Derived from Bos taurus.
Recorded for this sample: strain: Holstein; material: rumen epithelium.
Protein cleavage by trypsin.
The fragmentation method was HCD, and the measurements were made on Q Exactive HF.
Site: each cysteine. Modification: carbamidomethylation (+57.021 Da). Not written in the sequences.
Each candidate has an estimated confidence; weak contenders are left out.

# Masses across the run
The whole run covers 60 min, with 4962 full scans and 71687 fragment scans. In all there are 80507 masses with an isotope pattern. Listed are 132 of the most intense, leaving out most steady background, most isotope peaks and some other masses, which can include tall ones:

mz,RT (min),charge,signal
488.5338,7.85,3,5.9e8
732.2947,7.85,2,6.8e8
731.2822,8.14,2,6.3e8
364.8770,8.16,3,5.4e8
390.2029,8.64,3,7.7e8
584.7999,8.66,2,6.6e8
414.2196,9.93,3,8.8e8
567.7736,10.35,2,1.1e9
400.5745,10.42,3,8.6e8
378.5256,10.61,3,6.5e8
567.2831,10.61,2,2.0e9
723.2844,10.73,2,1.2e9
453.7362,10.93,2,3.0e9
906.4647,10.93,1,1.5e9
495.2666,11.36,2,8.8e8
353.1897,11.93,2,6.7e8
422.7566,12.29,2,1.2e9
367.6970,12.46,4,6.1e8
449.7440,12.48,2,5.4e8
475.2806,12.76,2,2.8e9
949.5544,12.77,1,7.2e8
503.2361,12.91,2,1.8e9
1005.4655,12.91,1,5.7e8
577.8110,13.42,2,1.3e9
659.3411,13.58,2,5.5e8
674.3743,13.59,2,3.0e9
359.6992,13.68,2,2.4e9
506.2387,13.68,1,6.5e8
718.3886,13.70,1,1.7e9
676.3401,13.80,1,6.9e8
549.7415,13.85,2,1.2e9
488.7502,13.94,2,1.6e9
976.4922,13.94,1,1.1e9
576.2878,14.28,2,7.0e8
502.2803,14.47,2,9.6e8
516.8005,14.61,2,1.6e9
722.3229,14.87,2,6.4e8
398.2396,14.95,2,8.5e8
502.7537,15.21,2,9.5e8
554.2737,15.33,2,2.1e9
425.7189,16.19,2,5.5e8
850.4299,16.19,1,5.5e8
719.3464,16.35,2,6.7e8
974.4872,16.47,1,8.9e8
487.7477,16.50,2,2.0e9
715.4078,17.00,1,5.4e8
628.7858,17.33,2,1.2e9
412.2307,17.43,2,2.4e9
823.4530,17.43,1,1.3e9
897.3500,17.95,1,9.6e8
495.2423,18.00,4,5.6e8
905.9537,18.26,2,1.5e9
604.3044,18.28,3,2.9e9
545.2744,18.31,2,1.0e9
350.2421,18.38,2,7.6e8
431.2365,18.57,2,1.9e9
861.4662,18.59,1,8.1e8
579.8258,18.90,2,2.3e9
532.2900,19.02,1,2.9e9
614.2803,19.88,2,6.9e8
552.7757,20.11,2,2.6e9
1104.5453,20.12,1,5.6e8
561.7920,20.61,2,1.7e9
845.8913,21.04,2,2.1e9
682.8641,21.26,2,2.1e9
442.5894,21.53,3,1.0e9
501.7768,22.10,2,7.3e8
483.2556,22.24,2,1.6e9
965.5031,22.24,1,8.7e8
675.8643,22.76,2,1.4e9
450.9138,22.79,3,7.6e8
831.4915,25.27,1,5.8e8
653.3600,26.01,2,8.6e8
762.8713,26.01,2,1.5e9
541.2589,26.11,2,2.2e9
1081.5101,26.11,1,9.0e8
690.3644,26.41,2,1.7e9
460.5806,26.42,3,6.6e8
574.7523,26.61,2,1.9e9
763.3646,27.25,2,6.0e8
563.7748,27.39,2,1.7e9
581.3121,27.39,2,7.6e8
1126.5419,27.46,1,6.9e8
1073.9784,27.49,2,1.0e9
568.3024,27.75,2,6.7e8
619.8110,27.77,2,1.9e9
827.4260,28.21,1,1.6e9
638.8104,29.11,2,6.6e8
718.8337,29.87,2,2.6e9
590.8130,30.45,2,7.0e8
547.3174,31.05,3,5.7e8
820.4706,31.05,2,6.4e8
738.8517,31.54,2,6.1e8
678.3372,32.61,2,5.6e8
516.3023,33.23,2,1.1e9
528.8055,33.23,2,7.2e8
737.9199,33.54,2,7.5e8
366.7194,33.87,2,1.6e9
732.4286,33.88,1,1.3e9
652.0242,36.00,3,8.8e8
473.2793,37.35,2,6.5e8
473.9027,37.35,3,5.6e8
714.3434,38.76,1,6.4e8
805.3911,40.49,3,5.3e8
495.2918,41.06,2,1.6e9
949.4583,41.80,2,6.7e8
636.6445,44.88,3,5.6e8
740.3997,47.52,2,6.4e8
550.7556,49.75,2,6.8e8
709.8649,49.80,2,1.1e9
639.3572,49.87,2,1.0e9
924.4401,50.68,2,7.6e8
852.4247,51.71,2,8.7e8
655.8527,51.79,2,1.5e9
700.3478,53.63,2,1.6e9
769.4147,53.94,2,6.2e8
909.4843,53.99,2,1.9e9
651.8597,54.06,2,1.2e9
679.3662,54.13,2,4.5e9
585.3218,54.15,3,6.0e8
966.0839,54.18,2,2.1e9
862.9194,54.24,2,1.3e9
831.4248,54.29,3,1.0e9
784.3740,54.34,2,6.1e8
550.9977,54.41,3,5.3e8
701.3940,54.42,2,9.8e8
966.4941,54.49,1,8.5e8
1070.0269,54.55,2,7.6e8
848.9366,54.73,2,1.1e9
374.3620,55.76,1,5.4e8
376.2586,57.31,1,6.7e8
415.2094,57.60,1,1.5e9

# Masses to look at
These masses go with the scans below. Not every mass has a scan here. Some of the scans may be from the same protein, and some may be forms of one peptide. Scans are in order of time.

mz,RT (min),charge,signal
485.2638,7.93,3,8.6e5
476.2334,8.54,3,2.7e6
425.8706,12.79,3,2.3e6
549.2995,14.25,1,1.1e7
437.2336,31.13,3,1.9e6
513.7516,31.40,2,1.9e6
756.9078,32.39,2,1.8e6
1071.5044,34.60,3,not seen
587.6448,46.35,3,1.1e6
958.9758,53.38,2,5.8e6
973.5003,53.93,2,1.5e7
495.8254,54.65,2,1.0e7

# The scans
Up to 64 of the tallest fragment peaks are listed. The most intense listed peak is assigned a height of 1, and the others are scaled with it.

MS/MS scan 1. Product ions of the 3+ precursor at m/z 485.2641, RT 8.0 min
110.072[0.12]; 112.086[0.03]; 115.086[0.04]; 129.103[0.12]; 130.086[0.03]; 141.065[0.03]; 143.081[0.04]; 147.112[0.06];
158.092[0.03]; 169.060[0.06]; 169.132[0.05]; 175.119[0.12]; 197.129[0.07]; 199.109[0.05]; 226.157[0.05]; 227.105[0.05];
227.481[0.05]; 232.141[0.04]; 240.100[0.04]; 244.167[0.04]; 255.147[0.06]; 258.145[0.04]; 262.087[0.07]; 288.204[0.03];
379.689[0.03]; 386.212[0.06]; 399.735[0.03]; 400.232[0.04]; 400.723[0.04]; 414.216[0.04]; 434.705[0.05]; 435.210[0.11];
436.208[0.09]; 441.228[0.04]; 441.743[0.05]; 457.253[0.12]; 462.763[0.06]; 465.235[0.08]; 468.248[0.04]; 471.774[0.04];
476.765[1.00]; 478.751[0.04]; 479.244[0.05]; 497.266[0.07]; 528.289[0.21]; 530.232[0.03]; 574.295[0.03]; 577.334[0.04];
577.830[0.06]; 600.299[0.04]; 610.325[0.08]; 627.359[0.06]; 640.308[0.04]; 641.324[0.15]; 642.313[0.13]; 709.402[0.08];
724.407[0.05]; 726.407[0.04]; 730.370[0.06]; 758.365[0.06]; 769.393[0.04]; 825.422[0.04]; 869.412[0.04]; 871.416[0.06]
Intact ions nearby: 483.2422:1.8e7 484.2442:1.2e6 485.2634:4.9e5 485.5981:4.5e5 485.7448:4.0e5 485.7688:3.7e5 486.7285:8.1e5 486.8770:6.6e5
Ranked matches:
1) KSDKEAAPVAAGPGR, 99%
Source protein: Rab11 family-interacting protein 1 (RAB11FIP1, E1BKQ2)
Peak assignments: y(1) at 175.119; y(2) at 232.141; y(4) at 386.212; y(5) at 457.253; y(6) at 528.289; y(7) at 627.359; y(8) at 724.407; b(7) at 730.370; b(8)^2+ at 414.216; y(1)-NH3 at 158.092; y(7)-NH3 at 610.325; b(2)-NH3 at 199.109; b(6)-H2O at 641.324; b(6)-NH3 at 642.313; immonium R-NH3 at 112.086

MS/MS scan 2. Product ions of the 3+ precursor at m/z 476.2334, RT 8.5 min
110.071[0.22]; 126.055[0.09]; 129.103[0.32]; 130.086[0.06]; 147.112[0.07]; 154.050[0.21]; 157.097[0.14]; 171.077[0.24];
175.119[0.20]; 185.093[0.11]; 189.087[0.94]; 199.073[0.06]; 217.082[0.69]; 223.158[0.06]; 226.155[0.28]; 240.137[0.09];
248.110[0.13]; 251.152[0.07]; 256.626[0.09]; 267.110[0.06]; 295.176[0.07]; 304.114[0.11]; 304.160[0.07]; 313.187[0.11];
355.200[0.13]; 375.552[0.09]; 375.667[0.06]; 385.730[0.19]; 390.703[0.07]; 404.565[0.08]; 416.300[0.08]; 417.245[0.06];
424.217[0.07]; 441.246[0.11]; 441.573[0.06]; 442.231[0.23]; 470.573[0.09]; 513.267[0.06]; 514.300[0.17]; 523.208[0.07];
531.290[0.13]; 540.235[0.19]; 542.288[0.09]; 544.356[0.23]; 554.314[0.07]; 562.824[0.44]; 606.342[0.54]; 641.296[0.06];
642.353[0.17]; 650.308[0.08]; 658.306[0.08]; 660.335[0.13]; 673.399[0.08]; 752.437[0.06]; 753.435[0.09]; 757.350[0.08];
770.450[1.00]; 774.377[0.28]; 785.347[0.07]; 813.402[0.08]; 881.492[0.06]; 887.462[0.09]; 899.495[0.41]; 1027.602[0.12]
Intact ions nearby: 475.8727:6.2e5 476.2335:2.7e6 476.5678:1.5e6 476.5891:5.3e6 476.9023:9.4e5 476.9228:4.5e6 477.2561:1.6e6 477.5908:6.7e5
Ranked matches:
1) KNCHLNENIER, 99%
Source protein: Isopentenyl-diphosphate Delta-isomerase 1 (IDI1, Q1LZ95)
Peak assignments: y(1) at 175.119; y(2) at 304.160; y(3) at 417.245; y(4) at 531.290; y(5) at 660.335; y(6) at 774.377; y(7) at 887.462; b(4) at 540.235; y(6)-NH3 at 757.350; b(4)-NH3 at 523.208; b(6)-NH3^2+ at 375.667; immonium H at 110.071
Probable co-eluting peptide: SESPKEPEQLRK/3 at m/z 476.59, with y(1) at 147.112; b(2) at 217.082; b(3) at 304.114; y(3) at 416.300; y(4) at 544.356; b(6) at 658.306; y(5) at 673.399; y(6) at 770.450; y(7) at 899.495

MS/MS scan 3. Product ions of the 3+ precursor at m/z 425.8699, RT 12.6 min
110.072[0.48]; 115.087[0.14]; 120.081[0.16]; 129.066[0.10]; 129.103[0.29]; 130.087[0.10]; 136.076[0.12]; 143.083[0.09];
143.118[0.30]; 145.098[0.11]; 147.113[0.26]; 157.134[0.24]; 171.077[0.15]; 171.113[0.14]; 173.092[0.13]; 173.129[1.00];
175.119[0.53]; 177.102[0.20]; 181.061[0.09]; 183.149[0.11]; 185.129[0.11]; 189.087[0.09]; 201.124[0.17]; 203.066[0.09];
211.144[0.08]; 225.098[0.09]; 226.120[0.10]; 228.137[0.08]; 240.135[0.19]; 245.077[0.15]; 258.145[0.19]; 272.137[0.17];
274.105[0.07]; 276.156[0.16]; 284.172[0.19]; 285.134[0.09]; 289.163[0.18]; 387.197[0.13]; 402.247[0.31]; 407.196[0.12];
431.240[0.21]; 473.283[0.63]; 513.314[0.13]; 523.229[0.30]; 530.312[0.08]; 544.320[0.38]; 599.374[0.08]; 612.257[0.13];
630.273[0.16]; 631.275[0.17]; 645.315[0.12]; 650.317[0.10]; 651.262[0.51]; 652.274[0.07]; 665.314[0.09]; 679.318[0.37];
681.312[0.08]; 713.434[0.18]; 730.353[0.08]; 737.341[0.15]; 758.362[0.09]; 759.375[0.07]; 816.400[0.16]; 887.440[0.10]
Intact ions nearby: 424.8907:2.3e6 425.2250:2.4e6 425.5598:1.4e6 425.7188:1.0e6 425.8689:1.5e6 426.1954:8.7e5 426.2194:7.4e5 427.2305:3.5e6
Ranked matches:
1) ESTAAGNDVFHK, 99%
Source protein: Chloride intracellular channel protein 3 (CLIC3, A6QL90)
Peak assignments: y(1) at 147.113; y(2) at 284.172; y(3) at 431.240; y(4) at 530.312; y(6) at 759.375; y(7) at 816.400; y(8) at 887.440; b(7) at 631.275; y(1)-H2O at 129.103; y(1)-NH3 at 130.087; a(2) at 189.087; immonium H at 110.072; immonium F at 120.081
Probable co-eluting peptide: EKAEGDVAALNR/3 at m/z 424.89, with y(1) at 175.119; b(2) at 258.145; y(2) at 289.163; y(3) at 402.247; y(4) at 473.283; y(5) at 544.320; b(6) at 630.273

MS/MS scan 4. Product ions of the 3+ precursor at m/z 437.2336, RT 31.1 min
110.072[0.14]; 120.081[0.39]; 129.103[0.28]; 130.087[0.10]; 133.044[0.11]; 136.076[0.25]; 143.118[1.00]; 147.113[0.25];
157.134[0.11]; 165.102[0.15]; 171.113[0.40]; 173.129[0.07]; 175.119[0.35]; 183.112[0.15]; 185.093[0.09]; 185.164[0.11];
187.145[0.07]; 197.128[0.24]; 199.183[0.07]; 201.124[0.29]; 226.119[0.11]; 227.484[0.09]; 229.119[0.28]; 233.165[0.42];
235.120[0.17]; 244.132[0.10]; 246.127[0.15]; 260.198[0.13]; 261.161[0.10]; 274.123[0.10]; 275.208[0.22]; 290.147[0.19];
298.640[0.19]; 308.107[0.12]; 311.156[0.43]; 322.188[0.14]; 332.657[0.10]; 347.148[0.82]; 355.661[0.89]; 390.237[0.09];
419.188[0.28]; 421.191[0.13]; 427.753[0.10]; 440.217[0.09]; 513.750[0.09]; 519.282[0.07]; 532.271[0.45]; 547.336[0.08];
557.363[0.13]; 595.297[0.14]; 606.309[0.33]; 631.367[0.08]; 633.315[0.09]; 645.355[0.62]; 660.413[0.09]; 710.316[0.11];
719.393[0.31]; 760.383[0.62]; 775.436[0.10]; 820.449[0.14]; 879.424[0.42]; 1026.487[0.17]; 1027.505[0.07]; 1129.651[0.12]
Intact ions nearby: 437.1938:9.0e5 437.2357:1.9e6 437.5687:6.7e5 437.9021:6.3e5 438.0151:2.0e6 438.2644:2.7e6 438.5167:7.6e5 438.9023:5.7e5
Ranked matches:
1) AVLFCLSEDKK, 99%
Source protein: Cofilin-1 (CFL1, Q5E9F7)
Peak assignments: y(1) at 147.113; y(2) at 275.208; y(3) at 390.237; y(4) at 519.282; y(5) at 606.309; y(6) at 719.393; y(7) at 879.424; y(7)^2+ at 440.217; y(8) at 1026.487; y(8)^2+ at 513.750; b(2) at 171.113; y(1)-H2O at 129.103; y(1)-NH3 at 130.087; a(2) at 143.118; internal-LFC at 421.191; immonium F at 120.081; immonium C(cam) at 133.044

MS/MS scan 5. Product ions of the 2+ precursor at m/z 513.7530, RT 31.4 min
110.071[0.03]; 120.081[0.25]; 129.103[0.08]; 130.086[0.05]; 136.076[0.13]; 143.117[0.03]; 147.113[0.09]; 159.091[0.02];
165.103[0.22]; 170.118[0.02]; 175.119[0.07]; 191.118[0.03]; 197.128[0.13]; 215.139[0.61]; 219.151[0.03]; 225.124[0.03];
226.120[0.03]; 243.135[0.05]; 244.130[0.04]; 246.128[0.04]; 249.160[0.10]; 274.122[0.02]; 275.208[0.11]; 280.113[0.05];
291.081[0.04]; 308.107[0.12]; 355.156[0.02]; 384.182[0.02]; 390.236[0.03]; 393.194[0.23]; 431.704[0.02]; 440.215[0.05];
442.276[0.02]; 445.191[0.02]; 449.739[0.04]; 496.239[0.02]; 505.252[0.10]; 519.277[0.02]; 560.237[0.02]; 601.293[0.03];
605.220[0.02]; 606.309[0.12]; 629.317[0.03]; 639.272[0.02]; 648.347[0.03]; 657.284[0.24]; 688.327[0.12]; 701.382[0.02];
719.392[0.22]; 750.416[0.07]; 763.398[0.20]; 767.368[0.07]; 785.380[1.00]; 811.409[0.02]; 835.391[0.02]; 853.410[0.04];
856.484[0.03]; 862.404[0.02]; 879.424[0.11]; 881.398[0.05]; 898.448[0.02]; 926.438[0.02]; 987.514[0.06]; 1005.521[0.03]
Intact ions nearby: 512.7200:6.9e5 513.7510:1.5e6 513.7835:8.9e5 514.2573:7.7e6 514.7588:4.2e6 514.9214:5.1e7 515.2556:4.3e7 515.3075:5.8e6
Relative to scan 4, this peptide measures about 283.19 Da lighter. Shared peaks include scan 4's y(1), y(2), y(3), y(4), y(5), y(6), y(7) and y(7)^2+.
Ranked matches:
1) FCLSEDKK, 99%
Source protein: Cofilin-1 (CFL1, Q5E9F7)
Peak assignments: y(1) at 147.113; y(2) at 275.208; y(3) at 390.236; y(4) at 519.277; y(5) at 606.309; y(6) at 719.392; y(7) at 879.424; y(7)^2+ at 440.215; b(2) at 308.107; y(1)-H2O at 129.103; y(1)-NH3 at 130.086; y(6)-H2O at 701.382; y(7)-NH3 at 862.404; y(7)-NH3^2+ at 431.704; a(2) at 280.113; a(3) at 393.194; internal-LSED at 445.191; immonium F at 120.081

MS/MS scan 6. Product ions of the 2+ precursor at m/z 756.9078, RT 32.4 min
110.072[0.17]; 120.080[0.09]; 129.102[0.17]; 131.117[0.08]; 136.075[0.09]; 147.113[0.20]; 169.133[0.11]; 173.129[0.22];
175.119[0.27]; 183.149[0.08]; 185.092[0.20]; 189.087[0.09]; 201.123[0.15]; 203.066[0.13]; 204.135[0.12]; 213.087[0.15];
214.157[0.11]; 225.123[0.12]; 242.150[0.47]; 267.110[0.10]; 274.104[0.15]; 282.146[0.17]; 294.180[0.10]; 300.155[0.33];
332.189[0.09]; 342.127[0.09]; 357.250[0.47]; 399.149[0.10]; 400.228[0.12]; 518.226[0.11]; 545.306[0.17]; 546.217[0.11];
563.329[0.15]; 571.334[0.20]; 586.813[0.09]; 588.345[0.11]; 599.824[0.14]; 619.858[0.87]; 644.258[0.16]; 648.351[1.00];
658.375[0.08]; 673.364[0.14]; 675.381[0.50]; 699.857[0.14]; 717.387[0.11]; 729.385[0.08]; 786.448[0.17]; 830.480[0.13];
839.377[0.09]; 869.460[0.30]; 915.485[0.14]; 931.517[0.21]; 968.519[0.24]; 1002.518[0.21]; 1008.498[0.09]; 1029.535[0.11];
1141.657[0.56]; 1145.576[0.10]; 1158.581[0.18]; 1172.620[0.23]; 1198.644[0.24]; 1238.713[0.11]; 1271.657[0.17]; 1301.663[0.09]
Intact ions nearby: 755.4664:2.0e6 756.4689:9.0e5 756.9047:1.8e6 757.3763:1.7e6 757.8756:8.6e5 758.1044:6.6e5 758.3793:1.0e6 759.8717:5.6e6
Ranked matches:
1) IQIENEIQNVQGK, 99%
Source protein: TRIM (TRIM5, Q27U16)
Peak assignments: y(1) at 147.113; y(2) at 204.135; y(3) at 332.189; y(5) at 545.306; y(6) at 673.364; y(7) at 786.448; y(8) at 915.485; y(9) at 1029.535; y(10) at 1158.581; y(11) at 1271.657; b(2) at 242.150; b(8) at 968.519; y(1)-H2O at 129.102; b(2)-NH3 at 225.123; a(2) at 214.157
Probable co-eluting peptide: DPEGFVGHPVNAFK/2 at m/z 757.38, with b(2) at 213.087; y(2) at 294.180; b(4) at 399.149; b(5) at 546.217; y(6) at 675.381; y(8) at 869.460; y(11) at 1172.620; y(12) at 1301.663

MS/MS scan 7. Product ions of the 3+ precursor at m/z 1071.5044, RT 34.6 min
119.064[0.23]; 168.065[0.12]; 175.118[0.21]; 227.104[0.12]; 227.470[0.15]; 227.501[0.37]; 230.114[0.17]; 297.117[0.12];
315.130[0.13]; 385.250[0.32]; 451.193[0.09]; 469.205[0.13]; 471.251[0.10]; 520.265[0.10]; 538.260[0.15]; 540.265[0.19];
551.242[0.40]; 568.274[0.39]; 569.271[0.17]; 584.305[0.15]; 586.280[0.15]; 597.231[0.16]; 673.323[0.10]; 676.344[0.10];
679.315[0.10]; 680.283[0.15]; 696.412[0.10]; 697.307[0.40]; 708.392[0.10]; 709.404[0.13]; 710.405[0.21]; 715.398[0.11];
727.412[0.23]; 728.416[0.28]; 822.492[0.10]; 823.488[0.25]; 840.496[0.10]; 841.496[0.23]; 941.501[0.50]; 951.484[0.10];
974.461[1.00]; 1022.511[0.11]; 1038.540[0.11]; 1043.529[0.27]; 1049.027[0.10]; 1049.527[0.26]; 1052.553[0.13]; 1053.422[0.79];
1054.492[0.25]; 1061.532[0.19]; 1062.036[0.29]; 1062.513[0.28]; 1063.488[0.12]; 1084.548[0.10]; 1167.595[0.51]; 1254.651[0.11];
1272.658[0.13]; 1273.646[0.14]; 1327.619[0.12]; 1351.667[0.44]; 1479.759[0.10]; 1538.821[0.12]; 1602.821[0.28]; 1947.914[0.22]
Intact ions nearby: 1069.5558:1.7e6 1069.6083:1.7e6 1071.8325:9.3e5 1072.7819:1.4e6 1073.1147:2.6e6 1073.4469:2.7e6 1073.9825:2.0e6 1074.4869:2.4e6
Ranked matches:
1) EANPGVPEVENQPPAGCNPSPEPEGSSVPLR via the M+1 peak, 75%
2) EANPGVPEVEN[Deamidated]QPPAGCNPSPEPEGSSVPLR, 10%
Source protein: Eukaryotic translation initiation factor 4 gamma 1 (EIF4G1, F1MX04)
Peak assignments (top candidate): y(1) at 175.118; y(3) at 385.250; y(7) at 715.398; y(9) at 941.501; y(9)^2+ at 471.251; y(11) at 1167.595; y(11)^2+ at 584.305; y(12) at 1254.651; y(13) at 1351.667; y(13)^2+ at 676.344; y(19) at 1947.914; y(19)^2+ at 974.461; b(3) at 315.130; b(5) at 469.205; b(6) at 568.274; y(10)-H2O at 1052.553; b(3)-H2O at 297.117; b(5)-H2O at 451.193; b(6)-NH3 at 551.242

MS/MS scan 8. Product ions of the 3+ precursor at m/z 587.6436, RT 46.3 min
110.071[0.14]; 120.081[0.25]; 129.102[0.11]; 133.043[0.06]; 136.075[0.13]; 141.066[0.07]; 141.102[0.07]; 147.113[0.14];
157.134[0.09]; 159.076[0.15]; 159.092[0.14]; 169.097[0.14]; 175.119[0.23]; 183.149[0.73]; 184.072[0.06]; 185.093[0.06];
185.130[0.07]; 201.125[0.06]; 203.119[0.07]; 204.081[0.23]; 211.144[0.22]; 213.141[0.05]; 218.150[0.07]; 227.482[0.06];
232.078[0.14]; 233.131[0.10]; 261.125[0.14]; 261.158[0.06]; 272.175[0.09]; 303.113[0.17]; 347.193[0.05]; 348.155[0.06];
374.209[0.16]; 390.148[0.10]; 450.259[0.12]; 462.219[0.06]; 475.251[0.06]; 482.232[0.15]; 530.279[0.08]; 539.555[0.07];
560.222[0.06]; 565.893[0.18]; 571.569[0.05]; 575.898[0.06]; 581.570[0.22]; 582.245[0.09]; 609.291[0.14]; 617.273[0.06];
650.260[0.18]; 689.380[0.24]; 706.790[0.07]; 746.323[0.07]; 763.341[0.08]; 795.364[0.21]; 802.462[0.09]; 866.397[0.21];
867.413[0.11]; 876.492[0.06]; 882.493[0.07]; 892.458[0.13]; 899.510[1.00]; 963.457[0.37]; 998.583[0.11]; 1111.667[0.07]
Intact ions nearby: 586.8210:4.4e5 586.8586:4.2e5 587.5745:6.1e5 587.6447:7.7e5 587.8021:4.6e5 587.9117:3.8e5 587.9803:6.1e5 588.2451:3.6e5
Ranked matches:
1) CAASPYLVPLTLHYR, 99%
Source protein: Uridine diphosphate glucose pyrophosphatase NUDT14 (NUDT14, Q05B60)
Peak assignments: y(1) at 175.119; y(5) at 689.380; y(6) at 802.462; y(7) at 899.510; y(7)^2+ at 450.259; y(8) at 998.583; y(9) at 1111.667; b(2) at 232.078; b(3) at 303.113; b(4) at 390.148; b(6) at 650.260; b(7) at 763.341; y(7)-NH3 at 882.493; a(1) at 133.043; a(2) at 204.081; internal-SPY at 348.155; internal-PYL at 374.209; immonium H at 110.071; immonium Y at 136.075

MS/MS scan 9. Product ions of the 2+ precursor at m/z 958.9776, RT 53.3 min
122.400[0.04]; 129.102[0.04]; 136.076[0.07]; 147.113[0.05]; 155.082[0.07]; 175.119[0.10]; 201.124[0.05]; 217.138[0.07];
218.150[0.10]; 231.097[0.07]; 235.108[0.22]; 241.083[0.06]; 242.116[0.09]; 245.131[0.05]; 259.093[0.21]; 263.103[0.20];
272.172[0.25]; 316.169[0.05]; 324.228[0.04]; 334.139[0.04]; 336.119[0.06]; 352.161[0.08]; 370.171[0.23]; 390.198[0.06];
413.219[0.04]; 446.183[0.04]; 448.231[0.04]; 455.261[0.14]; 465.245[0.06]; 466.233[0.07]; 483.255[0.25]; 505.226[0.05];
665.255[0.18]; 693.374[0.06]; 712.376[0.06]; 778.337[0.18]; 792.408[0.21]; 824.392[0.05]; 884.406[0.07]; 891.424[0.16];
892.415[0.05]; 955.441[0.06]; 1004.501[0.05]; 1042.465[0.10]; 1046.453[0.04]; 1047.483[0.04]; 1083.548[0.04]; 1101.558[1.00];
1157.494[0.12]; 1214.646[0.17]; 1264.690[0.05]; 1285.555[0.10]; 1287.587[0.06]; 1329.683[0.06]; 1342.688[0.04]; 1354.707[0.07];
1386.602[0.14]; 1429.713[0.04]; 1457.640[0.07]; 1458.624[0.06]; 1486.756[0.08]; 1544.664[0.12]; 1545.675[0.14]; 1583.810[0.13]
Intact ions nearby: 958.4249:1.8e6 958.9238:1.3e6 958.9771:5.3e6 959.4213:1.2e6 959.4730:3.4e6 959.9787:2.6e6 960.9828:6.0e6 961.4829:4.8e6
Ranked matches:
1) DFAPGSQLPILLCDGDAK, 99%
Source protein: Chloride intracellular channel protein 3 (CLIC3, A6QL90)
Peak assignments: y(1) at 147.113; y(2) at 218.150; y(4) at 390.198; y(5) at 505.226; y(6) at 665.255; y(7) at 778.337; y(8) at 891.424; y(9) at 1004.501; y(10) at 1101.558; y(11) at 1214.646; y(12) at 1342.688; y(14) at 1486.756; y(15) at 1583.810; y(15)^2+ at 792.408; b(2) at 263.103; b(3) at 334.139; y(1)-H2O at 129.102; y(2)-NH3 at 201.124; y(10)-H2O at 1083.548; a(2) at 235.108; internal-PG at 155.082; internal-PGS at 242.116; internal-LPI at 324.228; internal-PGSQ at 370.171; internal-PGSQL at 483.255

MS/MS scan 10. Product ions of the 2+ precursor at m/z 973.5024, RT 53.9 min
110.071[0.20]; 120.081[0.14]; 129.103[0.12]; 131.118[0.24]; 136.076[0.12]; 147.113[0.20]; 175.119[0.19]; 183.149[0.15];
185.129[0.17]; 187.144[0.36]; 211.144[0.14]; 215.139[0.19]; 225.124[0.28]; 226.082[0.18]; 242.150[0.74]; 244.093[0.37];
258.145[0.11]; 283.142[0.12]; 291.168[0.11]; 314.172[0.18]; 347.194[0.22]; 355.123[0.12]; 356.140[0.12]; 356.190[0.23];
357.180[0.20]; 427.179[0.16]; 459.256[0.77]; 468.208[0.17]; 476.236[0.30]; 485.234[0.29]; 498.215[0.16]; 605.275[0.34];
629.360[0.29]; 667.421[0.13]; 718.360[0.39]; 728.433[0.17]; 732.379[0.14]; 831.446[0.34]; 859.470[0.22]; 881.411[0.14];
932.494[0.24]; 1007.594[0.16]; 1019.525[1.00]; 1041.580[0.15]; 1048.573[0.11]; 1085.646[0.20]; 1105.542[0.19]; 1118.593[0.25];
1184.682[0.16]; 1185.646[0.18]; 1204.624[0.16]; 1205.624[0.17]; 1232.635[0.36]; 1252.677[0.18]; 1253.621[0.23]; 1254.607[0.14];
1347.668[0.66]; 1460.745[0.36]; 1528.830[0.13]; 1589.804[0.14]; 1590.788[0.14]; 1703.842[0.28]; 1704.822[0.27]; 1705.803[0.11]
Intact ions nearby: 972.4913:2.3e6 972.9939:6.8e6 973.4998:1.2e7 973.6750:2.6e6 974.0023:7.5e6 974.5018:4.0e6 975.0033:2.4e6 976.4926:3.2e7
Ranked matches:
1) TIEECEVILMVGLPASGK, 90%
Source protein: Heterogeneous nuclear ribonucleoprotein U-like protein 2 (HNRNPUL2, E1BNQ9)
Peak assignments: y(1) at 147.113; y(3) at 291.168; y(5) at 459.256; y(7) at 629.360; y(8) at 728.433; y(9) at 859.470; y(11) at 1085.646; b(2) at 215.139; y(1)-H2O at 129.103; a(2) at 187.144
Probable co-eluting peptide: LQNELDNVSTLLEEAEK/2 at m/z 972.99, with b(2) at 242.150; y(3) at 347.194; b(3) at 356.190; y(4) at 476.236; b(4) at 485.234; y(5) at 605.275; y(6) at 718.360; y(7) at 831.446; y(8) at 932.494; y(9) at 1019.525; y(10) at 1118.593; y(11) at 1232.635; y(12) at 1347.668; y(13) at 1460.745; y(15) at 1703.842

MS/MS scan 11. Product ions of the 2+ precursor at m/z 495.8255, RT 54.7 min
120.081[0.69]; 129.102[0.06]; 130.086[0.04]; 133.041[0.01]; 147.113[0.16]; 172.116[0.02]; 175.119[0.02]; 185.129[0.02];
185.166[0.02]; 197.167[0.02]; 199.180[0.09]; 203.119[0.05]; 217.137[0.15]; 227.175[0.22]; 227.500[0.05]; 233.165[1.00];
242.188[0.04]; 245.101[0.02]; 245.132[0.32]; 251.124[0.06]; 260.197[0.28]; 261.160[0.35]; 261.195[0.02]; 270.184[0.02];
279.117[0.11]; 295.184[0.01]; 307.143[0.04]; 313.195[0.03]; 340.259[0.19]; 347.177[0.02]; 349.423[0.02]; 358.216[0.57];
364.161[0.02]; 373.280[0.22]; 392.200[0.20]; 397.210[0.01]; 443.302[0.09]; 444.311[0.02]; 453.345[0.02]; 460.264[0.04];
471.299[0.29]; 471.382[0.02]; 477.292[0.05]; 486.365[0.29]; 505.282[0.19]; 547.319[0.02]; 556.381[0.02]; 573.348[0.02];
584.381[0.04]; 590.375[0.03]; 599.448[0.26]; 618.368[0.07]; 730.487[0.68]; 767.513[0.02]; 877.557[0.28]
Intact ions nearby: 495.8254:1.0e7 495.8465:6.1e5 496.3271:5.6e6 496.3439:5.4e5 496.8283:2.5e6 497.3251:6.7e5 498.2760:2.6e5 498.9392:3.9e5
Ranked matches:
1) LFMILLLK, 99%
Source protein: Chloride intracellular channel protein 3 (CLIC3, A6QL90)
Peak assignments: y(1) at 147.113; y(2) at 260.197; y(3) at 373.280; y(4) at 486.365; y(5) at 599.448; y(6) at 730.487; y(7) at 877.557; b(2) at 261.160; b(3) at 392.200; b(4) at 505.282; b(5) at 618.368; y(1)-H2O at 129.102; y(1)-NH3 at 130.086; y(2)-H2O at 242.188; a(2) at 233.165; a(4) at 477.292; a(5) at 590.375; internal-IL-CO at 199.180; internal-MI-CO at 217.137; internal-IL at 227.175; internal-MI at 245.132; internal-FM at 279.117; internal-ILL at 340.259; internal-MIL at 358.216; internal-ILLL at 453.345; internal-MILL at 471.299; immonium F at 120.081

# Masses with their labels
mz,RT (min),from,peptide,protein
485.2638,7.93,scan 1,KSDKEAAPVAAGPGR,RAB11FIP1
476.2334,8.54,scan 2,KNCHLNENIER,IDI1
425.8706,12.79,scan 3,ESTAAGNDVFHK,CLIC3
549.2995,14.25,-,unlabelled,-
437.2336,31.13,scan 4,AVLFCLSEDKK,CFL1
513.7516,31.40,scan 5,FCLSEDKK,CFL1
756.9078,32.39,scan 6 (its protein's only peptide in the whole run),IQIENEIQNVQGK,TRIM5 (rests on one peptide)
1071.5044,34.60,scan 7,EANPGVPEVENQPPAGCNPSPEPEGSSVPLR via the M+1 peak (uncertain),EIF4G1
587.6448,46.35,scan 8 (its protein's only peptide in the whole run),CAASPYLVPLTLHYR,NUDT14 (rests on one peptide)
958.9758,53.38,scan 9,DFAPGSQLPILLCDGDAK,CLIC3
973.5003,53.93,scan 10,TIEECEVILMVGLPASGK,HNRNPUL2
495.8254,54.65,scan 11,LFMILLLK,CLIC3

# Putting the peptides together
- Scans 3, 9 and 11: 3 peptides of Chloride intracellular channel protein 3 (CLIC3, A6QL90). These scans cover residues 29-36, 56-73 and 101-112 of its 237 residues.
- Scans 4 and 5: 2 peptides of Cofilin-1 (CFL1, Q5E9F7). These scans cover residues 35-45 of its 166 residues.